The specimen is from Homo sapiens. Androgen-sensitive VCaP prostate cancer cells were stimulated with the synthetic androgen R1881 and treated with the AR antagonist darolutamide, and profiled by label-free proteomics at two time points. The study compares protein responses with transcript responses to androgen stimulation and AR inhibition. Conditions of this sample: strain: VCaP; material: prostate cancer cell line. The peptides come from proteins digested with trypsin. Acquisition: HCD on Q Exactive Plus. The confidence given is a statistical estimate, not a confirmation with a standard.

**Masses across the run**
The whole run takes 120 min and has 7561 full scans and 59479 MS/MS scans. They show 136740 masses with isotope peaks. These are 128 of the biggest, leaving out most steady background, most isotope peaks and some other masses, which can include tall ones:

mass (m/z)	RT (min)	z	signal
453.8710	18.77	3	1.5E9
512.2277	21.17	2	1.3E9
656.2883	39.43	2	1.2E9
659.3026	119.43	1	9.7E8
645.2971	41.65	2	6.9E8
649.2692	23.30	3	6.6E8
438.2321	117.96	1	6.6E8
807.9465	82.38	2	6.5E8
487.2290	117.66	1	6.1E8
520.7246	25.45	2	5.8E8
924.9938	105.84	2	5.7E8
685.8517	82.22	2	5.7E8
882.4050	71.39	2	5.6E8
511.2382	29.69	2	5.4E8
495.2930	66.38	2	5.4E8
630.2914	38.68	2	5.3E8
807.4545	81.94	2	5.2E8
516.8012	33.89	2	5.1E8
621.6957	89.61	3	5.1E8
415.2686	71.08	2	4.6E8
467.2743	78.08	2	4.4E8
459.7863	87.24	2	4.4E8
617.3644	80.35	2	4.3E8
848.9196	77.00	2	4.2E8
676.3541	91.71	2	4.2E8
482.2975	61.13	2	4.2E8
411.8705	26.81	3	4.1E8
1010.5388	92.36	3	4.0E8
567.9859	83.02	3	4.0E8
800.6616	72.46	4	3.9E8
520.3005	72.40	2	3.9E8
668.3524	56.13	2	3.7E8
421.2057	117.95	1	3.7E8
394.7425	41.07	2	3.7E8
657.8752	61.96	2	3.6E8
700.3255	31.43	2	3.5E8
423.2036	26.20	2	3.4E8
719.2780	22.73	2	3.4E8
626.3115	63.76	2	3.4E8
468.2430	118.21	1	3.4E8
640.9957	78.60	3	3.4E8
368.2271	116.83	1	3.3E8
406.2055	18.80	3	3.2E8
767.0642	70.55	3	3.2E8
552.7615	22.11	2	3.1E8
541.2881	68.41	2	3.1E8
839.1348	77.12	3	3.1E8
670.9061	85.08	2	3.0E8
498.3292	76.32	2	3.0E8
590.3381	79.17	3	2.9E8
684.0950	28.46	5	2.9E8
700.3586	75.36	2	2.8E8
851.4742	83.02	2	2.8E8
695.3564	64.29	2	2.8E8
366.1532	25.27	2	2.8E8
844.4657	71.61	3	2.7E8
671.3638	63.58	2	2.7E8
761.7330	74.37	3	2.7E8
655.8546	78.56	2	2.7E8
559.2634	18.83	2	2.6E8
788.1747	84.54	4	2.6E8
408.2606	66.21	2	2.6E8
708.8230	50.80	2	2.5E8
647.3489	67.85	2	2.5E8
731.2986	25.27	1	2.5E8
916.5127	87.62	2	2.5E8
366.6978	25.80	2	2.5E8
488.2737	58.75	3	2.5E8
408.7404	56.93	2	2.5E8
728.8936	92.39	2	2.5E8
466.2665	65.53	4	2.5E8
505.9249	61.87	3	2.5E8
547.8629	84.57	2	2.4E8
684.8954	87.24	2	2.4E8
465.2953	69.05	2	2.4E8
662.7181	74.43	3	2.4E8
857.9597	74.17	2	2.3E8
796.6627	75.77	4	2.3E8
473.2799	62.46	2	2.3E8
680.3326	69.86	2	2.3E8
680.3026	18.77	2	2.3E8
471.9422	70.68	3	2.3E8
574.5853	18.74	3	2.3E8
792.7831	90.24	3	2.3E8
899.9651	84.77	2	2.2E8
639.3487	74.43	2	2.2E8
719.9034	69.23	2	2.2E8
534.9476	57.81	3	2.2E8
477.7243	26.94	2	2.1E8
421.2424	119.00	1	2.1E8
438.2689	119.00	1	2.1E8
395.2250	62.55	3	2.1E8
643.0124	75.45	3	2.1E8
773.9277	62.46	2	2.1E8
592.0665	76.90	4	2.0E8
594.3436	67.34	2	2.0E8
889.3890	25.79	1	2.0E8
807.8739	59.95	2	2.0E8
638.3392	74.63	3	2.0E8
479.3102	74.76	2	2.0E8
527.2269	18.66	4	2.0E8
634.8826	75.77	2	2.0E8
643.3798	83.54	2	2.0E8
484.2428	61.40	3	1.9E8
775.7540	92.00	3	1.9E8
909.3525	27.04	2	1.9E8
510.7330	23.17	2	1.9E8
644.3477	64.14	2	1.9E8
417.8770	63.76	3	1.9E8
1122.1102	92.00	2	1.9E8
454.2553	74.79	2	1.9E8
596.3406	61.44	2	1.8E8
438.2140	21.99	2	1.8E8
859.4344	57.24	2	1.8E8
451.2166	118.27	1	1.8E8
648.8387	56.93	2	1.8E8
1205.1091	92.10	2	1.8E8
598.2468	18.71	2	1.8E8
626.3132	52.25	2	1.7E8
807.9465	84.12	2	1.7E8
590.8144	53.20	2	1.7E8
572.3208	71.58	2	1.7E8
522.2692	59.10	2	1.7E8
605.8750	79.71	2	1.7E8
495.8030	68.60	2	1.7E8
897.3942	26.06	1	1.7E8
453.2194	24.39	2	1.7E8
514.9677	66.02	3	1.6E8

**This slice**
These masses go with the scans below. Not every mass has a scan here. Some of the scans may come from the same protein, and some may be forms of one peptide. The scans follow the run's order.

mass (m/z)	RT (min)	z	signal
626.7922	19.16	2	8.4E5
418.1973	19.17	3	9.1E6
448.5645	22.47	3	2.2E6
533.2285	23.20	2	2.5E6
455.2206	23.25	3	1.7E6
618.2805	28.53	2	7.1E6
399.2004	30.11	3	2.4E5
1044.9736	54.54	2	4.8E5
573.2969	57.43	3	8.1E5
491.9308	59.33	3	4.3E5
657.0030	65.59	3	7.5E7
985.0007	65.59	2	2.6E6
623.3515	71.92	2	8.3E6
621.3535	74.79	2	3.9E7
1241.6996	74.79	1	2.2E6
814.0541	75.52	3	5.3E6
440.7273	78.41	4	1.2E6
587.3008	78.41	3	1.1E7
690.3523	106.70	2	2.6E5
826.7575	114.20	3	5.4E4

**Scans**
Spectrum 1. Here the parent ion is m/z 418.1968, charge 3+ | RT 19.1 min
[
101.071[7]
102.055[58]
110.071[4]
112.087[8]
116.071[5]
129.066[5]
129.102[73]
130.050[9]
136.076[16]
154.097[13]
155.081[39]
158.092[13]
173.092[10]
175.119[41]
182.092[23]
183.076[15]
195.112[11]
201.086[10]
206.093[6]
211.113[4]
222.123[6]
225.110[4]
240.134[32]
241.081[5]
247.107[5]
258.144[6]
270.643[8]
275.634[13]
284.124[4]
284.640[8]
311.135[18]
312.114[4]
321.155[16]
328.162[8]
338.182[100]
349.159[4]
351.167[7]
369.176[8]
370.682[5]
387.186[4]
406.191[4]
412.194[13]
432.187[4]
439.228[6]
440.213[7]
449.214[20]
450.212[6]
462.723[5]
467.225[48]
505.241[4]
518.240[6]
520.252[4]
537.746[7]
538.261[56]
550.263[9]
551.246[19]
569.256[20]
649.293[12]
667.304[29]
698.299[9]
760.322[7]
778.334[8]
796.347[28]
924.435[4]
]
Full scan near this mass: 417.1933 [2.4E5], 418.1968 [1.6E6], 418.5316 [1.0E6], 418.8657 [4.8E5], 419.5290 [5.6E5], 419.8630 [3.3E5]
Top hit: QAEKEEAEYR [very strong]
From: Insulin-like growth factor 1 receptor (IGF1R, P08069)
Assignments:
[
101.071[7] = a1
102.055[58] = E immonium
110.071[4] = n/a
112.087[8] = R-NH3 immonium
116.071[5] = n/a
129.066[5] = n/a
129.102[73] = n/a
130.050[9] = n/a
136.076[16] = Y immonium
154.097[13] = n/a
155.081[39] = n/a
158.092[13] = y1-NH3
173.092[10] = internal AE-CO
175.119[41] = y1
182.092[23] = b2-H2O
183.076[15] = b2-NH3
195.112[11] = n/a
201.086[10] = internal AE
206.093[6] = n/a
211.113[4] = n/a
222.123[6] = n/a
225.110[4] = y3-H2O^2
240.134[32] = internal EK-H2O
241.081[5] = n/a
247.107[5] = n/a
258.144[6] = internal EK
270.643[8] = n/a
275.634[13] = n/a
284.124[4] = n/a
284.640[8] = b5-H2O^2
311.135[18] = b3-H2O
312.114[4] = n/a
321.155[16] = y2-NH3
328.162[8] = n/a
338.182[100] = y2
349.159[4] = b6-H2O^2
351.167[7] = n/a
369.176[8] = internal EKE-H2O
370.682[5] = n/a
387.186[4] = internal EKE
406.191[4] = n/a
412.194[13] = prec-H2O^3
432.187[4] = n/a
439.228[6] = b4-H2O
440.213[7] = b4-NH3
449.214[20] = y3-H2O
450.212[6] = n/a
462.723[5] = y7^2
467.225[48] = y3
505.241[4] = n/a
518.240[6] = y8-H2O^2
520.252[4] = y4-H2O
537.746[7] = n/a
538.261[56] = y4
550.263[9] = n/a
551.246[19] = n/a
569.256[20] = b5-NH3
649.293[12] = y5-H2O
667.304[29] = y5
698.299[9] = b6-NH3
760.322[7] = n/a
778.334[8] = y6-H2O
796.347[28] = y6
924.435[4] = y7
]

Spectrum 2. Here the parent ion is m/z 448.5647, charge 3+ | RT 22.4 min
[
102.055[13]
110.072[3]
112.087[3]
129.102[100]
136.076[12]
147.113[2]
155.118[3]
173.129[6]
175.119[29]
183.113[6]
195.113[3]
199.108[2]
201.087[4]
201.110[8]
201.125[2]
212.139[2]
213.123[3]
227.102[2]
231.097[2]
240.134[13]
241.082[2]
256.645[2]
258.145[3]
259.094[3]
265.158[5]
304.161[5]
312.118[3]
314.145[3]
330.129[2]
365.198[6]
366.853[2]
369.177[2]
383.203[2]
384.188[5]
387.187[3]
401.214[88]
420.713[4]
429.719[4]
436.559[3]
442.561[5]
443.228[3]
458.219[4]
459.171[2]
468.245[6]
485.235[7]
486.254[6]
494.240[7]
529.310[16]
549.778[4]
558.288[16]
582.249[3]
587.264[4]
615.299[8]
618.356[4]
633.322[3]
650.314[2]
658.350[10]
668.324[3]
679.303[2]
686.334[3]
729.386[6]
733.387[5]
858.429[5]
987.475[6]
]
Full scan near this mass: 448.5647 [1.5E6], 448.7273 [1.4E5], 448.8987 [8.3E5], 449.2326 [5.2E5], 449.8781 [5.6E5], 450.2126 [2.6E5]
Top hit: [+27.9949]-TVKEEAEKPER [strong]
From: Glucosidase 2 subunit beta (PRKCSH, P14314)
Assignments:
[
102.055[13] = a1
110.072[3] = n/a
112.087[3] = R-NH3 immonium
129.102[100] = n/a
136.076[12] = n/a
147.113[2] = n/a
155.118[3] = n/a
173.129[6] = n/a
175.119[29] = y1
183.113[6] = n/a
195.113[3] = n/a
199.108[2] = internal PE-CO
201.087[4] = internal EA
201.110[8] = y3^2
201.125[2] = a2
212.139[2] = n/a
213.123[3] = n/a
227.102[2] = internal PE
231.097[2] = internal EE-CO
240.134[13] = internal KE-H2O
241.082[2] = internal EE-H2O
256.645[2] = y4-NH3^2
258.145[3] = internal KE
259.094[3] = internal EE
265.158[5] = y4^2
304.161[5] = y2
312.118[3] = internal EEA-H2O
314.145[3] = n/a
330.129[2] = internal EEA
365.198[6] = y6^2
366.853[2] = n/a
369.177[2] = internal KEE-H2O
383.203[2] = y3-H2O
384.188[5] = y3-NH3
387.187[3] = internal KEE
401.214[88] = y3
420.713[4] = y7-H2O^2
429.719[4] = y7^2
436.559[3] = n/a
442.561[5] = prec-H2O^3
443.228[3] = n/a
458.219[4] = n/a
459.171[2] = internal EEAE
468.245[6] = b4-H2O
485.235[7] = y8-H2O^2
486.254[6] = b4
494.240[7] = y8^2
529.310[16] = y4
549.778[4] = y9-NH3^2
558.288[16] = y9^2
582.249[3] = n/a
587.264[4] = n/a
615.299[8] = b5
618.356[4] = n/a
633.322[3] = n/a
650.314[2] = n/a
658.350[10] = y5
668.324[3] = b6-H2O
679.303[2] = n/a
686.334[3] = b6
729.386[6] = y6
733.387[5] = n/a
858.429[5] = y7
987.475[6] = y8
]

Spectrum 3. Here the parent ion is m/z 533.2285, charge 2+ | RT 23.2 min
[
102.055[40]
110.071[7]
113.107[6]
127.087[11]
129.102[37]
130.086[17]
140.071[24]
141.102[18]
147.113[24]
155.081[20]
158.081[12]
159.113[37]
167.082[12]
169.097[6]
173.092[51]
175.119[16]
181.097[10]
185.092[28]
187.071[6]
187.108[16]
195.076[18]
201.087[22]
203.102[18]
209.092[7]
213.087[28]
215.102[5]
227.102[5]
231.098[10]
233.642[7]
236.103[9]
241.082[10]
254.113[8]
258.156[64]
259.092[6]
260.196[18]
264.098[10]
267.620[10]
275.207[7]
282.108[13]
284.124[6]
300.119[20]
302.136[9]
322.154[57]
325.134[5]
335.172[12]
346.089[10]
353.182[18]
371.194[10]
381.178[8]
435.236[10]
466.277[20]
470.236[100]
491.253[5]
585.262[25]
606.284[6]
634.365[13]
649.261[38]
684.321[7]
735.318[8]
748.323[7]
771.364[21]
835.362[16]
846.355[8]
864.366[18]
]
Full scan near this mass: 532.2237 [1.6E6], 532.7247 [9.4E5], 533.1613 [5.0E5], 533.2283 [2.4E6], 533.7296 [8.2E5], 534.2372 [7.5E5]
Top hit: ETSVDPDM[+15.9949]R [very strong]
From: Sepiapterin reductase (SPR, P35270)
Assignments:
[
102.055[40] = a1
110.071[7] = n/a
113.107[6] = n/a
127.087[11] = n/a
129.102[37] = n/a
130.086[17] = n/a
140.071[24] = n/a
141.102[18] = n/a
147.113[24] = n/a
155.081[20] = n/a
158.081[12] = n/a
159.113[37] = n/a
167.082[12] = n/a
169.097[6] = n/a
173.092[51] = n/a
175.119[16] = y1
181.097[10] = n/a
185.092[28] = n/a
187.071[6] = n/a
187.108[16] = n/a
195.076[18] = n/a
201.087[22] = n/a
203.102[18] = a2
209.092[7] = n/a
213.087[28] = b2-H2O
215.102[5] = n/a
227.102[5] = n/a
231.098[10] = b2
233.642[7] = n/a
236.103[9] = n/a
241.082[10] = n/a
254.113[8] = n/a
258.156[64] = y2-CH4SO
259.092[6] = n/a
260.196[18] = n/a
264.098[10] = n/a
267.620[10] = y4^2
275.207[7] = n/a
282.108[13] = n/a
284.124[6] = internal SVD-H2O
300.119[20] = b3-H2O
302.136[9] = internal SVD
322.154[57] = y2
325.134[5] = y5^2
335.172[12] = n/a
346.089[10] = n/a
353.182[18] = n/a
371.194[10] = n/a
381.178[8] = n/a
435.236[10] = n/a
466.277[20] = n/a
470.236[100] = y4-CH4SO
491.253[5] = n/a
585.262[25] = y5-CH4SO
606.284[6] = n/a
634.365[13] = n/a
649.261[38] = y5
684.321[7] = n/a
735.318[8] = n/a
748.323[7] = y6
771.364[21] = y7-CH4SO
835.362[16] = y7
846.355[8] = n/a
864.366[18] = n/a
]

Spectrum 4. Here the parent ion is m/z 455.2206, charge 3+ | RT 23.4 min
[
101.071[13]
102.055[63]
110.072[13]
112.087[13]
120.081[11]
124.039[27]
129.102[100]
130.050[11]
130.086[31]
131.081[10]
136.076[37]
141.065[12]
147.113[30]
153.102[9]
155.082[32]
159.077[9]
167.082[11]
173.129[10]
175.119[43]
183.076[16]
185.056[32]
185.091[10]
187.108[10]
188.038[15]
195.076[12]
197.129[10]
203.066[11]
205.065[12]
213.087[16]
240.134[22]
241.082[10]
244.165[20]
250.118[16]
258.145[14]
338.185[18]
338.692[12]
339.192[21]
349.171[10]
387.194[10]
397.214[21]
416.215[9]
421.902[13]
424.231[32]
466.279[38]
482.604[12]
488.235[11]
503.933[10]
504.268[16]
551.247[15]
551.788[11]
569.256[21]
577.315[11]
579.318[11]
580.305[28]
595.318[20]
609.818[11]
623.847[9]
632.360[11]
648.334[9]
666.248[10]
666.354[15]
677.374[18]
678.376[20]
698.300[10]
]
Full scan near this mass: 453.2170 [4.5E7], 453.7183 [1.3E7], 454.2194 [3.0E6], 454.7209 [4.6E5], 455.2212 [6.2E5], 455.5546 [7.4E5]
Top hit: [-17.0265]-QAEKEEAEYRK [very strong]
From: Insulin-like growth factor 1 receptor (IGF1R, P08069)
Assignments:
[
101.071[13] = Q immonium
102.055[63] = E immonium
110.072[13] = n/a
112.087[13] = R-NH3 immonium
120.081[11] = n/a
124.039[27] = n/a
129.102[100] = y1-H2O
130.050[11] = n/a
130.086[31] = y1-NH3
131.081[10] = n/a
136.076[37] = Y immonium
141.065[12] = n/a
147.113[30] = y1
153.102[9] = n/a
155.082[32] = a2
159.077[9] = n/a
167.082[11] = n/a
173.129[10] = n/a
175.119[43] = n/a
183.076[16] = b2
185.056[32] = n/a
185.091[10] = n/a
187.108[10] = n/a
188.038[15] = n/a
195.076[12] = n/a
197.129[10] = n/a
203.066[11] = n/a
205.065[12] = n/a
213.087[16] = n/a
240.134[22] = n/a
241.082[10] = n/a
244.165[20] = n/a
250.118[16] = n/a
258.145[14] = n/a
338.185[18] = n/a
338.692[12] = n/a
339.192[21] = n/a
349.171[10] = n/a
387.194[10] = n/a
397.214[21] = n/a
416.215[9] = n/a
421.902[13] = n/a
424.231[32] = n/a
466.279[38] = y3
482.604[12] = n/a
488.235[11] = n/a
503.933[10] = n/a
504.268[16] = n/a
551.247[15] = b5-H2O
551.788[11] = n/a
569.256[21] = b5
577.315[11] = y4-H2O
579.318[11] = n/a
580.305[28] = n/a
595.318[20] = y4
609.818[11] = n/a
623.847[9] = n/a
632.360[11] = n/a
648.334[9] = n/a
666.248[10] = n/a
666.354[15] = y5
677.374[18] = n/a
678.376[20] = n/a
698.300[10] = b6
]

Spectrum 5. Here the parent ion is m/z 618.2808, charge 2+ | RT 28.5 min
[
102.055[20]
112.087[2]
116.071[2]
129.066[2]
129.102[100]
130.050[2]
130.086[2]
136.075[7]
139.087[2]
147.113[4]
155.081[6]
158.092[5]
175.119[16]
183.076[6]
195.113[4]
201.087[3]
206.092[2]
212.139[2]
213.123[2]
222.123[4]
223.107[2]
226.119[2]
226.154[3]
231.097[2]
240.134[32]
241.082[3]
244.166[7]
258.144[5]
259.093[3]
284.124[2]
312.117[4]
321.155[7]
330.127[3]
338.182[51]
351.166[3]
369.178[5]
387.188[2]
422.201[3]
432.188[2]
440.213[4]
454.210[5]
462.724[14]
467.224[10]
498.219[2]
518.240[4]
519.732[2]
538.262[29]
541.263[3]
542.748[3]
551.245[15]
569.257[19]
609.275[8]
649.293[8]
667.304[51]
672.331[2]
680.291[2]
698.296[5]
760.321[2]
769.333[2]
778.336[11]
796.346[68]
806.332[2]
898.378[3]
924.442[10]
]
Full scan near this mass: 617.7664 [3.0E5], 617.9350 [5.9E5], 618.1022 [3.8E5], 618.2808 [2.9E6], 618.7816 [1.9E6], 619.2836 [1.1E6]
Relative to scan 1, this peptide measures about 17.02 Da lighter. Shared peaks include scan 1's y1, y2, y3, y4, y5, y6, y7 and y7^2.
Top hit: [-17.0265]-QAEKEEAEYR [very strong]
From: Insulin-like growth factor 1 receptor (IGF1R, P08069)
Assignments:
[
102.055[20] = E immonium
112.087[2] = R-NH3 immonium
116.071[2] = n/a
129.066[2] = n/a
129.102[100] = n/a
130.050[2] = n/a
130.086[2] = n/a
136.075[7] = Y immonium
139.087[2] = n/a
147.113[4] = n/a
155.081[6] = a2
158.092[5] = y1-NH3
175.119[16] = y1
183.076[6] = b2
195.113[4] = n/a
201.087[3] = internal AE
206.092[2] = n/a
212.139[2] = n/a
213.123[2] = n/a
222.123[4] = n/a
223.107[2] = n/a
226.119[2] = n/a
226.154[3] = n/a
231.097[2] = internal EE-CO
240.134[32] = internal EK-H2O
241.082[3] = internal EE-H2O
244.166[7] = n/a
258.144[5] = internal EK
259.093[3] = internal EE
284.124[2] = a3
312.117[4] = b3
321.155[7] = y2-NH3
330.127[3] = internal EEA
338.182[51] = y2
351.166[3] = n/a
369.178[5] = internal EKE-H2O
387.188[2] = internal EKE
422.201[3] = b4-H2O
432.188[2] = n/a
440.213[4] = b4
454.210[5] = y7-NH3^2
462.724[14] = y7^2
467.224[10] = y3
498.219[2] = n/a
518.240[4] = y8-H2O^2
519.732[2] = n/a
538.262[29] = y4
541.263[3] = a5
542.748[3] = n/a
551.245[15] = b5-H2O
569.257[19] = b5
609.275[8] = prec-H2O^2
649.293[8] = y5-H2O
667.304[51] = y5
672.331[2] = n/a
680.291[2] = b6-H2O
698.296[5] = b6
760.321[2] = n/a
769.333[2] = b7
778.336[11] = y6-H2O
796.346[68] = y6
806.332[2] = n/a
898.378[3] = b8
924.442[10] = y7
]

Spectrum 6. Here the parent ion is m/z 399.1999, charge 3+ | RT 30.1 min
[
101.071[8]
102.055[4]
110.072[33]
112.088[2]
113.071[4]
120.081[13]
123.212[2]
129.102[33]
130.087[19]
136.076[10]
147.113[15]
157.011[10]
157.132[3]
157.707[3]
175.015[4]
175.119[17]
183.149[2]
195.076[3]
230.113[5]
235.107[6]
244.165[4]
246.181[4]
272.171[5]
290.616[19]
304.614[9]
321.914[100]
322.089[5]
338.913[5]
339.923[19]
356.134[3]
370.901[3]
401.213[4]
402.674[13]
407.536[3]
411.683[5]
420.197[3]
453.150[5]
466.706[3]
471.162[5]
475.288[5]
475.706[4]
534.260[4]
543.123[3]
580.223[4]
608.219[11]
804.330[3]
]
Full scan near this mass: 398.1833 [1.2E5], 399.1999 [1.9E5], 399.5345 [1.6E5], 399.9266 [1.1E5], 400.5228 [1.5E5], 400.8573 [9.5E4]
Top hit: HW[+31.9898]DHLTQVK [strong]
From: Enoyl-CoA hydratase, mitochondrial (ECHS1, P30084)
Assignments:
[
101.071[8] = Q immonium
102.055[4] = n/a
110.072[33] = H immonium
112.088[2] = n/a
113.071[4] = n/a
120.081[13] = n/a
123.212[2] = n/a
129.102[33] = y1-H2O
130.087[19] = y1-NH3
136.076[10] = n/a
147.113[15] = y1
157.011[10] = n/a
157.132[3] = n/a
157.707[3] = n/a
175.015[4] = n/a
175.119[17] = n/a
183.149[2] = n/a
195.076[3] = n/a
230.113[5] = n/a
235.107[6] = n/a
244.165[4] = n/a
246.181[4] = y2
272.171[5] = n/a
290.616[19] = n/a
304.614[9] = b4^2
321.914[100] = n/a
322.089[5] = n/a
338.913[5] = n/a
339.923[19] = n/a
356.134[3] = b2
370.901[3] = n/a
401.213[4] = n/a
402.674[13] = b6-H2O^2
407.536[3] = n/a
411.683[5] = b6^2
420.197[3] = n/a
453.150[5] = b3-H2O
466.706[3] = b7-H2O^2
471.162[5] = b3
475.288[5] = y4
475.706[4] = b7^2
534.260[4] = n/a
543.123[3] = n/a
580.223[4] = a4
608.219[11] = b4
804.330[3] = n/a
]

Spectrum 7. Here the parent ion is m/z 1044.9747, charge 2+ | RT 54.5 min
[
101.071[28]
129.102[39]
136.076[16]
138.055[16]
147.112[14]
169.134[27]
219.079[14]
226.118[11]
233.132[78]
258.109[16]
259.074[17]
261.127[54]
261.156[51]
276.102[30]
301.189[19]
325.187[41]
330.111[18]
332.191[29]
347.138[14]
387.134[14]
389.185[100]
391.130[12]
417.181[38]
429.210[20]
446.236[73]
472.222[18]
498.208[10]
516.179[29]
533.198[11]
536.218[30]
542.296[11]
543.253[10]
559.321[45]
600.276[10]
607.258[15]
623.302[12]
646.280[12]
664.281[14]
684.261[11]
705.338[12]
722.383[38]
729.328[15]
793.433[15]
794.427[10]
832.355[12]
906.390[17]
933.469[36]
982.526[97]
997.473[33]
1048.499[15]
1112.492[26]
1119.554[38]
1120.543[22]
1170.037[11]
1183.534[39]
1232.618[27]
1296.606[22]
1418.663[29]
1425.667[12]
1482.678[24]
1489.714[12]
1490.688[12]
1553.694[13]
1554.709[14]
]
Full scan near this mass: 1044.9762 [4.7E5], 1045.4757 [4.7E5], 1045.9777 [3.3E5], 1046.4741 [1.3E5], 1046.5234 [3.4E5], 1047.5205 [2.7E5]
Top hit: MIQM[+31.9898]AGEIADGM[+15.9949]AYLNANK [moderate]; M[+31.9898]IQMAGEIADGM[+15.9949]AYLNANK [very weak]
From: Insulin-like growth factor 1 receptor (IGF1R, P08069)
Assignments for the first candidate:
[
101.071[28] = Q immonium
129.102[39] = y1-H2O
136.076[16] = Y immonium
138.055[16] = n/a
147.112[14] = y1
169.134[27] = n/a
219.079[14] = n/a
226.118[11] = n/a
233.132[78] = n/a
258.109[16] = internal AGE
259.074[17] = n/a
261.127[54] = n/a
261.156[51] = y2
276.102[30] = internal GM[+15.9949]A
301.189[19] = n/a
325.187[41] = n/a
330.111[18] = n/a
332.191[29] = y3
347.138[14] = n/a
387.134[14] = n/a
389.185[100] = n/a
391.130[12] = internal ADGM[+15.9949]
417.181[38] = n/a
429.210[20] = y4-NH3
446.236[73] = y4
472.222[18] = n/a
498.208[10] = n/a
516.179[29] = n/a
533.198[11] = n/a
536.218[30] = b4
542.296[11] = y5-NH3
543.253[10] = n/a
559.321[45] = y5
600.276[10] = n/a
607.258[15] = b5
623.302[12] = n/a
646.280[12] = b6-H2O
664.281[14] = b6
684.261[11] = n/a
705.338[12] = n/a
722.383[38] = y6
729.328[15] = n/a
793.433[15] = y7
794.427[10] = n/a
832.355[12] = n/a
906.390[17] = b8
933.469[36] = n/a
982.526[97] = n/a
997.473[33] = y9
1048.499[15] = y10-CH4SO
1112.492[26] = y10
1119.554[38] = n/a
1120.543[22] = n/a
1170.037[11] = n/a
1183.534[39] = y11
1232.618[27] = y12-CH4SO
1296.606[22] = y12
1418.663[29] = n/a
1425.667[12] = y13
1482.678[24] = y14
1489.714[12] = y15-CH4SO
1490.688[12] = n/a
1553.694[13] = n/a
1554.709[14] = n/a
]

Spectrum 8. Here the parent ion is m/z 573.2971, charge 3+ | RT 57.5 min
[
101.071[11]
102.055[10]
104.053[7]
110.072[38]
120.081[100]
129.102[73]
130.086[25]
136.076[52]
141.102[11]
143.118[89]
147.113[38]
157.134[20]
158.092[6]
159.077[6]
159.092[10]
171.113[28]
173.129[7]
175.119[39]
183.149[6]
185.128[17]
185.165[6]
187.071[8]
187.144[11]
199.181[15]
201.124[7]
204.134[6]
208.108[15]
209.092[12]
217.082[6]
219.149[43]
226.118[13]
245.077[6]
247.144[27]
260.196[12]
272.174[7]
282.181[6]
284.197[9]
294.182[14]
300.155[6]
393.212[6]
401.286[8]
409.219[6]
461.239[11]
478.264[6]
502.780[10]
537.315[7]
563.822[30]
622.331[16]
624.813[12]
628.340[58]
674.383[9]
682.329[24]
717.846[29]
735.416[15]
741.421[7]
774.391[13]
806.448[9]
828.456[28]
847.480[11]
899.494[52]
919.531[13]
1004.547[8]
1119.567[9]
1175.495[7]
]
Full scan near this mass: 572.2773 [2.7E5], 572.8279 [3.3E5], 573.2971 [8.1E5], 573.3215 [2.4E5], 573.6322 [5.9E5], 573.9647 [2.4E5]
Top hit: GILADEDSSRPVW[+31.9898]LK [strong]
From: Fatty acid synthase (FASN, P49327)
Assignments:
[
101.071[11] = n/a
102.055[10] = E immonium
104.053[7] = n/a
110.072[38] = n/a
120.081[100] = n/a
129.102[73] = y1-H2O
130.086[25] = y1-NH3
136.076[52] = n/a
141.102[11] = n/a
143.118[89] = a2
147.113[38] = y1
157.134[20] = n/a
158.092[6] = n/a
159.077[6] = n/a
159.092[10] = W immonium
171.113[28] = b2
173.129[7] = n/a
175.119[39] = n/a
183.149[6] = n/a
185.128[17] = n/a
185.165[6] = n/a
187.071[8] = n/a
187.144[11] = n/a
199.181[15] = n/a
201.124[7] = n/a
204.134[6] = n/a
208.108[15] = n/a
209.092[12] = n/a
217.082[6] = n/a
219.149[43] = n/a
226.118[13] = n/a
245.077[6] = n/a
247.144[27] = n/a
260.196[12] = y2
272.174[7] = n/a
282.181[6] = n/a
284.197[9] = b3
294.182[14] = n/a
300.155[6] = internal LAD
393.212[6] = n/a
401.286[8] = n/a
409.219[6] = n/a
461.239[11] = y3-NH3
478.264[6] = y3
502.780[10] = y8^2
537.315[7] = n/a
563.822[30] = n/a
622.331[16] = n/a
624.813[12] = y10^2
628.340[58] = n/a
674.383[9] = y5
682.329[24] = y11^2
717.846[29] = y12^2
735.416[15] = n/a
741.421[7] = n/a
774.391[13] = y13^2
806.448[9] = n/a
828.456[28] = n/a
847.480[11] = n/a
899.494[52] = n/a
919.531[13] = n/a
1004.547[8] = y8
1119.567[9] = y9
1175.495[7] = n/a
]

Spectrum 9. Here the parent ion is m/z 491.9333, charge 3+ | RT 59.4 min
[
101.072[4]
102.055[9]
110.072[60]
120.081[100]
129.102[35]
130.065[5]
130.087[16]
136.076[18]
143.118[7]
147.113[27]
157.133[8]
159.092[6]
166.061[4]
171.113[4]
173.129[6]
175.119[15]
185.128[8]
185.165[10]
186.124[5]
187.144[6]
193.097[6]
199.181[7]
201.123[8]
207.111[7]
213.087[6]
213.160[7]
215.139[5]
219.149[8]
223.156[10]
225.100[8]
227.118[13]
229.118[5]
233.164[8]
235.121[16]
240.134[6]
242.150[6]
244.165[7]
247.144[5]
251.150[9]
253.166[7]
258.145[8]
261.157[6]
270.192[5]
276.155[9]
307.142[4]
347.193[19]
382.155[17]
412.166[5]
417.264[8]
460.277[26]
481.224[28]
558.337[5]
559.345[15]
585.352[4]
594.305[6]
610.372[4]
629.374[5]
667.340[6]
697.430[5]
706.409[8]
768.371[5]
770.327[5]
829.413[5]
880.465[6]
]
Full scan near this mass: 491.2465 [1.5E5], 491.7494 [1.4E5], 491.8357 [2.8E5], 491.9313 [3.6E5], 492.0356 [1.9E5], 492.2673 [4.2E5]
Top hit: PHM[+15.9949]VLSSFVLAEK [very strong]
From: Fatty acid synthase (FASN, P49327)
Assignments:
[
101.072[4] = n/a
102.055[9] = E immonium
110.072[60] = H immonium
120.081[100] = F immonium
129.102[35] = y1-H2O
130.065[5] = n/a
130.087[16] = y1-NH3
136.076[18] = n/a
143.118[7] = n/a
147.113[27] = y1
157.133[8] = internal LA-CO
159.092[6] = n/a
166.061[4] = n/a
171.113[4] = n/a
173.129[6] = internal LS-CO
175.119[15] = n/a
185.128[8] = internal LA
185.165[10] = internal VL-CO
186.124[5] = n/a
187.144[6] = n/a
193.097[6] = n/a
199.181[7] = n/a
201.123[8] = internal LS
207.111[7] = n/a
213.087[6] = n/a
213.160[7] = internal VL
215.139[5] = n/a
219.149[8] = internal FV-CO
223.156[10] = n/a
225.100[8] = n/a
227.118[13] = n/a
229.118[5] = n/a
233.164[8] = n/a
235.121[16] = b2
240.134[6] = n/a
242.150[6] = n/a
244.165[7] = n/a
247.144[5] = internal FV
251.150[9] = n/a
253.166[7] = n/a
258.145[8] = y2-H2O
261.157[6] = n/a
270.192[5] = n/a
276.155[9] = y2
307.142[4] = n/a
347.193[19] = y3
382.155[17] = b3
412.166[5] = n/a
417.264[8] = n/a
460.277[26] = y4
481.224[28] = b4
558.337[5] = n/a
559.345[15] = y5
585.352[4] = n/a
594.305[6] = b5
610.372[4] = n/a
629.374[5] = n/a
667.340[6] = n/a
697.430[5] = n/a
706.409[8] = y6
768.371[5] = b7
770.327[5] = n/a
829.413[5] = n/a
880.465[6] = n/a
]

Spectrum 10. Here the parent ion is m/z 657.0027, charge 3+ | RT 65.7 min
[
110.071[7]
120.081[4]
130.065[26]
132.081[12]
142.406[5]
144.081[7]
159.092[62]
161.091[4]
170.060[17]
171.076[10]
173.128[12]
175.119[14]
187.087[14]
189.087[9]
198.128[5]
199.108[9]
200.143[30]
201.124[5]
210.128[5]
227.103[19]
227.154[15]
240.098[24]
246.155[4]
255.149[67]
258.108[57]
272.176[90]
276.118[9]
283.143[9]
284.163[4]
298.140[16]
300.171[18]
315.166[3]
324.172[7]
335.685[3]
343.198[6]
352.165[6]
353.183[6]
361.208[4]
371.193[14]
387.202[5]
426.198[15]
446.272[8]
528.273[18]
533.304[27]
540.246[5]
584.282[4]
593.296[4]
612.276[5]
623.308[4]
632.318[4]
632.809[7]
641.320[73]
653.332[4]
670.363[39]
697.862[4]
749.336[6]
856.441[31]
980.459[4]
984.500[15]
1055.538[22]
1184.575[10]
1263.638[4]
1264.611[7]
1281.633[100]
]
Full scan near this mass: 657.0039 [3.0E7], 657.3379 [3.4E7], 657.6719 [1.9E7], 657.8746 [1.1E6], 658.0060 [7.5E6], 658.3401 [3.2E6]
Top hit: WLSTSIPEAQWHSSLAR [very strong]
From: Fatty acid synthase (FASN, P49327)
Assignments:
[
110.071[7] = H immonium
120.081[4] = n/a
130.065[26] = n/a
132.081[12] = n/a
142.406[5] = n/a
144.081[7] = n/a
159.092[62] = W immonium
161.091[4] = internal ST-CO
170.060[17] = n/a
171.076[10] = internal ST-H2O
173.128[12] = internal LS-CO
175.119[14] = y1
187.087[14] = n/a
189.087[9] = internal ST
198.128[5] = n/a
199.108[9] = internal PE-CO
200.143[30] = n/a
201.124[5] = internal LS
210.128[5] = n/a
227.103[19] = internal PE
227.154[15] = n/a
240.098[24] = n/a
246.155[4] = y2
255.149[67] = n/a
258.108[57] = internal STS-H2O
272.176[90] = a2
276.118[9] = internal STS
283.143[9] = n/a
284.163[4] = n/a
298.140[16] = internal PEA
300.171[18] = b2
315.166[3] = n/a
324.172[7] = n/a
335.685[3] = y6^2
343.198[6] = n/a
352.165[6] = n/a
353.183[6] = n/a
361.208[4] = n/a
371.193[14] = n/a
387.202[5] = b3
426.198[15] = internal PEAQ
446.272[8] = y4
528.273[18] = y9^2
533.304[27] = y5
540.246[5] = n/a
584.282[4] = y10-NH3^2
593.296[4] = n/a
612.276[5] = internal PEAQW
623.308[4] = n/a
632.318[4] = y11-H2O^2
632.809[7] = y11-NH3^2
641.320[73] = y11^2
653.332[4] = y6-NH3
670.363[39] = y6
697.862[4] = y12^2
749.336[6] = internal PEAQWH
856.441[31] = y7
980.459[4] = n/a
984.500[15] = y8
1055.538[22] = y9
1184.575[10] = y10
1263.638[4] = n/a
1264.611[7] = y11-NH3
1281.633[100] = y11
]

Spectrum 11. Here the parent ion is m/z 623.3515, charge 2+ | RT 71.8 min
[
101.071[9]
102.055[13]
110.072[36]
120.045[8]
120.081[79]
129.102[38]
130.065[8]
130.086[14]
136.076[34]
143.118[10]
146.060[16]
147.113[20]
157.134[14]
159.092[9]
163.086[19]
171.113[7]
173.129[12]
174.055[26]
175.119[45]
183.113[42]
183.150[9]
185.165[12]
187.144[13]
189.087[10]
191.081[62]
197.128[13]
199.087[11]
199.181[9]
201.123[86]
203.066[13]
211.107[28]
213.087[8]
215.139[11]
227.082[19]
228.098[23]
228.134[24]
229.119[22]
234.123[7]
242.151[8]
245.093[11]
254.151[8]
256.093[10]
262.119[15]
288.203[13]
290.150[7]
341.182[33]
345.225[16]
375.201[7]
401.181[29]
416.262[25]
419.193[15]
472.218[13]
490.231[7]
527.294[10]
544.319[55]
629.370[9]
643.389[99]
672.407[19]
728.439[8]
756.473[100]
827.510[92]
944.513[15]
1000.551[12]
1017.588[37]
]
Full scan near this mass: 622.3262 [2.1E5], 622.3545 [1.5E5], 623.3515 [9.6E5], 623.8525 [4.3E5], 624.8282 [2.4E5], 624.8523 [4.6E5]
Top hit: EVW[+3.9949]ALVQAGIR [strong]
From: Fatty acid synthase (FASN, P49327)
Assignments:
[
101.071[9] = Q immonium
102.055[13] = a1
110.072[36] = n/a
120.045[8] = n/a
120.081[79] = n/a
129.102[38] = n/a
130.065[8] = n/a
130.086[14] = n/a
136.076[34] = n/a
143.118[10] = internal GI-CO
146.060[16] = n/a
147.113[20] = n/a
157.134[14] = n/a
159.092[9] = W immonium
163.086[19] = n/a
171.113[7] = internal GI
173.129[12] = n/a
174.055[26] = n/a
175.119[45] = y1
183.113[42] = n/a
183.150[9] = n/a
185.165[12] = n/a
187.144[13] = n/a
189.087[10] = n/a
191.081[62] = n/a
197.128[13] = n/a
199.087[11] = n/a
199.181[9] = n/a
201.123[86] = a2
203.066[13] = n/a
211.107[28] = b2-H2O
213.087[8] = n/a
215.139[11] = n/a
227.082[19] = n/a
228.098[23] = n/a
228.134[24] = internal VQ
229.119[22] = b2
234.123[7] = internal W[+3.9949]A-CO
242.151[8] = internal AGI
245.093[11] = n/a
254.151[8] = n/a
256.093[10] = n/a
262.119[15] = internal W[+3.9949]A
288.203[13] = y2
290.150[7] = internal VW[+3.9949]
341.182[33] = n/a
345.225[16] = y3
375.201[7] = internal W[+3.9949]AL
401.181[29] = b3-H2O
416.262[25] = y4
419.193[15] = b3
472.218[13] = b4-H2O
490.231[7] = b4
527.294[10] = y5-NH3
544.319[55] = y5
629.370[9] = n/a
643.389[99] = y6
672.407[19] = n/a
728.439[8] = n/a
756.473[100] = y7
827.510[92] = y8
944.513[15] = n/a
1000.551[12] = y9-NH3
1017.588[37] = y9
]

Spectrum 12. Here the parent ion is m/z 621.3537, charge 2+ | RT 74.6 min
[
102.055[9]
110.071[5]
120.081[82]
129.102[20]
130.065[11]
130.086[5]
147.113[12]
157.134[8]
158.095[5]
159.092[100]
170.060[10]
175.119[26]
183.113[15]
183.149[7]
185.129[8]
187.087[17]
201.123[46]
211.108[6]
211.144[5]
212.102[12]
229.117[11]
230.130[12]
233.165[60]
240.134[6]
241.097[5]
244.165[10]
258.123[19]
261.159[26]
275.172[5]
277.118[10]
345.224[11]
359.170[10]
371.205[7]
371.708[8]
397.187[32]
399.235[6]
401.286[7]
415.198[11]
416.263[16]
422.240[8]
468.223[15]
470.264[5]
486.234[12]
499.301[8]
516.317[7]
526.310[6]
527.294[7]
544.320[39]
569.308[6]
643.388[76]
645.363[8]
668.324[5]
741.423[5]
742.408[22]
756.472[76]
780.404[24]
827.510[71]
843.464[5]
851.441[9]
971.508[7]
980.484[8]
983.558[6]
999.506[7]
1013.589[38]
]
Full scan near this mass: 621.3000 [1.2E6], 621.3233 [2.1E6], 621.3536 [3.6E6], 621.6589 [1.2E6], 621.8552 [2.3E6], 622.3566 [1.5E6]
Relative to scan 11, this peptide measures about 4.00 Da lighter. Recurring here: scan 11's b2, y1, y3, y4, y5, y6, y7 and y8. Moved by the same mass: that scan's b3 to 415.198, b4 to 486.234, y9 to 1013.589.
Top hit: EVWALVQAGIR [very strong]
From: Fatty acid synthase (FASN, P49327)
Assignments:
[
102.055[9] = a1
110.071[5] = n/a
120.081[82] = n/a
129.102[20] = n/a
130.065[11] = n/a
130.086[5] = n/a
147.113[12] = n/a
157.134[8] = internal AL-CO
158.095[5] = y1-NH3
159.092[100] = W immonium
170.060[10] = n/a
175.119[26] = y1
183.113[15] = n/a
183.149[7] = n/a
185.129[8] = internal AL
187.087[17] = n/a
201.123[46] = a2
211.108[6] = b2-H2O
211.144[5] = n/a
212.102[12] = n/a
229.117[11] = b2
230.130[12] = internal WA-CO
233.165[60] = n/a
240.134[6] = n/a
241.097[5] = n/a
244.165[10] = n/a
258.123[19] = internal WA
261.159[26] = n/a
275.172[5] = n/a
277.118[10] = n/a
345.224[11] = y3
359.170[10] = n/a
371.205[7] = internal WAL
371.708[8] = n/a
397.187[32] = b3-H2O
399.235[6] = y4-NH3
401.286[7] = n/a
415.198[11] = b3
416.263[16] = y4
422.240[8] = n/a
468.223[15] = b4-H2O
470.264[5] = n/a
486.234[12] = b4
499.301[8] = n/a
516.317[7] = n/a
526.310[6] = n/a
527.294[7] = y5-NH3
544.320[39] = y5
569.308[6] = n/a
643.388[76] = y6
645.363[8] = n/a
668.324[5] = n/a
741.423[5] = n/a
742.408[22] = n/a
756.472[76] = y7
780.404[24] = n/a
827.510[71] = y8
843.464[5] = n/a
851.441[9] = n/a
971.508[7] = n/a
980.484[8] = n/a
983.558[6] = n/a
999.506[7] = n/a
1013.589[38] = y9
]

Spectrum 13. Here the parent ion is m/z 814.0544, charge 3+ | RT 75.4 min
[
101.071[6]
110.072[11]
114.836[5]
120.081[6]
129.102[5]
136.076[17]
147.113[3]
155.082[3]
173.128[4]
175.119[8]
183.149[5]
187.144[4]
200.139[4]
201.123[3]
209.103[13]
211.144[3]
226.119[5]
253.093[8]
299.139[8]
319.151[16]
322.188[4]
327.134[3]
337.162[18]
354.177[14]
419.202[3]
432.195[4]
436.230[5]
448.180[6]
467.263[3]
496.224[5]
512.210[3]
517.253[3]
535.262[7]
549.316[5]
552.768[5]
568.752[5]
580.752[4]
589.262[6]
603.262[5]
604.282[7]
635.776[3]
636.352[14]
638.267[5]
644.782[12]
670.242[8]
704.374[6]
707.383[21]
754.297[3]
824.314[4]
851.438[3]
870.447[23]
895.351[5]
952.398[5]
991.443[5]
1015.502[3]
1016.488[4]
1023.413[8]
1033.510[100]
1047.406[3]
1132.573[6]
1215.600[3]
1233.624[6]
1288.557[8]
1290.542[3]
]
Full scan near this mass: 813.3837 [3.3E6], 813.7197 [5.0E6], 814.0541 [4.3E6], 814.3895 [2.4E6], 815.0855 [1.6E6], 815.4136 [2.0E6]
Top hit: HAQPTCPGAQLCTVYYASLNFR [very strong]
From: Fatty acid synthase (FASN, P49327)
Assignments:
[
101.071[6] = Q immonium
110.072[11] = H immonium
114.836[5] = n/a
120.081[6] = F immonium
129.102[5] = n/a
136.076[17] = Y immonium
147.113[3] = n/a
155.082[3] = internal PG
173.128[4] = internal TV-CO
175.119[8] = y1
183.149[5] = n/a
187.144[4] = n/a
200.139[4] = n/a
201.123[3] = internal TV
209.103[13] = b2
211.144[3] = n/a
226.119[5] = internal QP
253.093[8] = n/a
299.139[8] = internal YY-CO
319.151[16] = b3-H2O
322.188[4] = y2
327.134[3] = internal YY
337.162[18] = b3
354.177[14] = internal PGAQ
419.202[3] = y3-NH3
432.195[4] = b9^2
436.230[5] = y3
448.180[6] = n/a
467.263[3] = internal PGAQL
496.224[5] = b10^2
512.210[3] = n/a
517.253[3] = n/a
535.262[7] = b5
549.316[5] = y4
552.768[5] = b11^2
568.752[5] = n/a
580.752[4] = n/a
589.262[6] = n/a
603.262[5] = n/a
604.282[7] = n/a
635.776[3] = n/a
636.352[14] = y5
638.267[5] = b6
644.782[12] = n/a
670.242[8] = n/a
704.374[6] = n/a
707.383[21] = y6
754.297[3] = n/a
824.314[4] = n/a
851.438[3] = n/a
870.447[23] = y7
895.351[5] = n/a
952.398[5] = n/a
991.443[5] = b10
1015.502[3] = y8-H2O
1016.488[4] = y8-NH3
1023.413[8] = n/a
1033.510[100] = y8
1047.406[3] = n/a
1132.573[6] = y9
1215.600[3] = n/a
1233.624[6] = y10
1288.557[8] = n/a
1290.542[3] = n/a
]

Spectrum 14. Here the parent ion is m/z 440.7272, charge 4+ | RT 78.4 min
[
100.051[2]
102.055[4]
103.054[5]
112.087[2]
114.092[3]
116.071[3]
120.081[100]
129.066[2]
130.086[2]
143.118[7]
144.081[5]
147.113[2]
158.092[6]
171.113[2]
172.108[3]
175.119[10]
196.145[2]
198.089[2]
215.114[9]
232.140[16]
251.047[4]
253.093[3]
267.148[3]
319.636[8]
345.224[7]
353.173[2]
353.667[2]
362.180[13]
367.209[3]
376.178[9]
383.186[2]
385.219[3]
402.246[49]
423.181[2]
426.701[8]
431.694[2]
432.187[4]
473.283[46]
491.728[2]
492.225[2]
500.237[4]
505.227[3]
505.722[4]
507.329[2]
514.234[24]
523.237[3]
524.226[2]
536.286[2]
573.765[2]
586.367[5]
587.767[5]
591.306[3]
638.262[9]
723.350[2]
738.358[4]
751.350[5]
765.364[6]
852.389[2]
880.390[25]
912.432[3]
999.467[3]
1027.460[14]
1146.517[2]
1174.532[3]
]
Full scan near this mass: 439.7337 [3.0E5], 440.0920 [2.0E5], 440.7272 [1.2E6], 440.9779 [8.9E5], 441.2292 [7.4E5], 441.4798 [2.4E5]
Top hit: DHRDNLEFFLAGIGR [very strong]
From: Fatty acid synthase (FASN, P49327)
Assignments:
[
100.051[2] = n/a
102.055[4] = E immonium
103.054[5] = n/a
112.087[2] = R-NH3 immonium
114.092[3] = n/a
116.071[3] = n/a
120.081[100] = F immonium
129.066[2] = internal AG
130.086[2] = n/a
143.118[7] = internal GI-CO
144.081[5] = n/a
147.113[2] = n/a
158.092[6] = y1-NH3
171.113[2] = internal GI
172.108[3] = n/a
175.119[10] = y1
196.145[2] = n/a
198.089[2] = n/a
215.114[9] = y2-NH3
232.140[16] = y2
251.047[4] = n/a
253.093[3] = b2
267.148[3] = n/a
319.636[8] = b5^2
345.224[7] = y3
353.173[2] = n/a
353.667[2] = n/a
362.180[13] = n/a
367.209[3] = n/a
376.178[9] = b6^2
383.186[2] = n/a
385.219[3] = y4-NH3
402.246[49] = y4
423.181[2] = n/a
426.701[8] = n/a
431.694[2] = b7-H2O^2
432.187[4] = b7-NH3^2
473.283[46] = y5
491.728[2] = n/a
492.225[2] = n/a
500.237[4] = n/a
505.227[3] = b8-H2O^2
505.722[4] = b8-NH3^2
507.329[2] = n/a
514.234[24] = b8^2
523.237[3] = internal HRDN
524.226[2] = b4
536.286[2] = n/a
573.765[2] = n/a
586.367[5] = y6
587.767[5] = b9^2
591.306[3] = n/a
638.262[9] = b5
723.350[2] = a6
738.358[4] = n/a
751.350[5] = b6
765.364[6] = n/a
852.389[2] = n/a
880.390[25] = b7
912.432[3] = n/a
999.467[3] = a8
1027.460[14] = b8
1146.517[2] = n/a
1174.532[3] = b9
]

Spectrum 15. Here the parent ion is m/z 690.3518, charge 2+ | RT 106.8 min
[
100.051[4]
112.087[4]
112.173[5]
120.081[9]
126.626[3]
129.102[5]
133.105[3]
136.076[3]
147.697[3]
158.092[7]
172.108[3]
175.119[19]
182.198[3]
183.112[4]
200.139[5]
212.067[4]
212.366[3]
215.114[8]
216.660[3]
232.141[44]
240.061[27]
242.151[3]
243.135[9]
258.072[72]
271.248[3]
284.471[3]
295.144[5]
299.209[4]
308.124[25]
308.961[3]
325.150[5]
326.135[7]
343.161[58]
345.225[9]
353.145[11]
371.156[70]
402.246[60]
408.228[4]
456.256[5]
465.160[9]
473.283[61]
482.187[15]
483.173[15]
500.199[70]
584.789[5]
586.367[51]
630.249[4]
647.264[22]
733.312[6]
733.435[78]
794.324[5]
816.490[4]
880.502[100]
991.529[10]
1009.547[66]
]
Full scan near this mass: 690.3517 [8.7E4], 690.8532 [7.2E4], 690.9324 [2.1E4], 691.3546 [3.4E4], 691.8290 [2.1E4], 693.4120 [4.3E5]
Compared with scan 14, this peptide measures about 380.19 Da lighter. Shared peaks include that scan's y1, y2, y3, y4, y5 and y6. Moved by the same mass: scan 14's b5 to 258.072 (b2 here), b6 to 371.156 (b3 here), b7 to 500.199 (b4 here), b8 to 647.264 (b5 here).
Top hit: [+27.9949]-DNLEFFLAGIGR [strong]
From: Fatty acid synthase (FASN, P49327)
Assignments:
[
100.051[4] = n/a
112.087[4] = R-NH3 immonium
112.173[5] = n/a
120.081[9] = F immonium
126.626[3] = n/a
129.102[5] = n/a
133.105[3] = n/a
136.076[3] = n/a
147.697[3] = n/a
158.092[7] = y1-NH3
172.108[3] = n/a
175.119[19] = y1
182.198[3] = n/a
183.112[4] = n/a
200.139[5] = n/a
212.067[4] = n/a
212.366[3] = n/a
215.114[8] = y2-NH3
216.660[3] = n/a
232.141[44] = y2
240.061[27] = b2-H2O
242.151[3] = internal LAG
243.135[9] = internal LE
258.072[72] = b2
271.248[3] = n/a
284.471[3] = n/a
295.144[5] = internal FF
299.209[4] = n/a
308.124[25] = n/a
308.961[3] = n/a
325.150[5] = n/a
326.135[7] = n/a
343.161[58] = a3
345.225[9] = y3
353.145[11] = b3-H2O
371.156[70] = b3
402.246[60] = y4
408.228[4] = internal FFL
456.256[5] = y5-NH3
465.160[9] = n/a
473.283[61] = y5
482.187[15] = b4-H2O
483.173[15] = b4-NH3
500.199[70] = b4
584.789[5] = n/a
586.367[51] = y6
630.249[4] = n/a
647.264[22] = b5
733.312[6] = n/a
733.435[78] = y7
794.324[5] = n/a
816.490[4] = n/a
880.502[100] = y8
991.529[10] = y9-H2O
1009.547[66] = y9
]

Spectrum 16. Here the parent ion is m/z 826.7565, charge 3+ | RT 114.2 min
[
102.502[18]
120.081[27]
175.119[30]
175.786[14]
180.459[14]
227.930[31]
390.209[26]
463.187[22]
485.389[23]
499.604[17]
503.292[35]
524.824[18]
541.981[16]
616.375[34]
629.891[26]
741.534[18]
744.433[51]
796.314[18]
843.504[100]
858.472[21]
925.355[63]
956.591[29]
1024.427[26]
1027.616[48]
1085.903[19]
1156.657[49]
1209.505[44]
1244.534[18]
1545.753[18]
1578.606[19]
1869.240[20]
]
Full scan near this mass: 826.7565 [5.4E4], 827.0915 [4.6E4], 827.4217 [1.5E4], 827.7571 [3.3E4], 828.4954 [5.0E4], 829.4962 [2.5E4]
Top hit: NHENTAEEVAGGIEAIVQLINTR [very strong]
From: Platelet-activating factor acetylhydrolase IB subunit alpha2 (PAFAH1B2, P68402)
Assignments:
[
102.502[18] = n/a
120.081[27] = n/a
175.119[30] = y1
175.786[14] = n/a
180.459[14] = n/a
227.930[31] = n/a
390.209[26] = y3
463.187[22] = b8^2
485.389[23] = n/a
499.604[17] = n/a
503.292[35] = y4
524.824[18] = n/a
541.981[16] = n/a
616.375[34] = y5
629.891[26] = n/a
741.534[18] = n/a
744.433[51] = y6
796.314[18] = b7
843.504[100] = y7
858.472[21] = n/a
925.355[63] = b8
956.591[29] = y8
1024.427[26] = b9
1027.616[48] = y9
1085.903[19] = n/a
1156.657[49] = y10
1209.505[44] = b12
1244.534[18] = n/a
1545.753[18] = n/a
1578.606[19] = n/a
1869.240[20] = n/a
]

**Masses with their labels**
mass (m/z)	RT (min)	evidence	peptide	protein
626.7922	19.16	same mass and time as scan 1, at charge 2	QAEKEEAEYR	IGF1R
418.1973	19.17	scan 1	QAEKEEAEYR	IGF1R
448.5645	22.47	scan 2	[+27.9949]-TVKEEAEKPER	PRKCSH
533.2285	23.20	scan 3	ETSVDPDM[+15.9949]R	SPR
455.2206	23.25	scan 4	[-17.0265]-QAEKEEAEYRK	IGF1R
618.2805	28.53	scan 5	[-17.0265]-QAEKEEAEYR	IGF1R
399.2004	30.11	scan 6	HW[+31.9898]DHLTQVK	ECHS1
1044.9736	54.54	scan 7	MIQM[+31.9898]AGEIADGM[+15.9949]AYLNANK (site uncertain)	IGF1R
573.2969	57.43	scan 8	GILADEDSSRPVW[+31.9898]LK	FASN
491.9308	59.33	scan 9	PHM[+15.9949]VLSSFVLAEK	FASN
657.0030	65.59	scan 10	WLSTSIPEAQWHSSLAR	FASN
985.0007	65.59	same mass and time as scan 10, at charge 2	WLSTSIPEAQWHSSLAR	FASN
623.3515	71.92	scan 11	EVW[+3.9949]ALVQAGIR	FASN
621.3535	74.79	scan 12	EVWALVQAGIR	FASN
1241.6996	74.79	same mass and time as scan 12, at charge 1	EVWALVQAGIR	FASN
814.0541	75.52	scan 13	HAQPTCPGAQLCTVYYASLNFR	FASN
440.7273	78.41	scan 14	DHRDNLEFFLAGIGR	FASN
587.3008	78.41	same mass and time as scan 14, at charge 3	DHRDNLEFFLAGIGR	FASN
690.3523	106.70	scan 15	[+27.9949]-DNLEFFLAGIGR	FASN
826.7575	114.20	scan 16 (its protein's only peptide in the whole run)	NHENTAEEVAGGIEAIVQLINTR	PAFAH1B2 (rests on one peptide)

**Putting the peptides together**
- Scans 1, 4, 5 and 7: 3 peptides of Insulin-like growth factor 1 receptor (IGF1R, P08069). These scans cover residues 710-720 and 1112-1130 of its 1367 residues.
- Scans 8, 9, 10, 11, 12, 13, 14 and 15: 7 peptides of Fatty acid synthase (FASN, P49327). These scans cover residues 712-728, 788-802, 1430-1444, 1553-1574, 1809-1819 and 2102-2114 of its 2511 residues.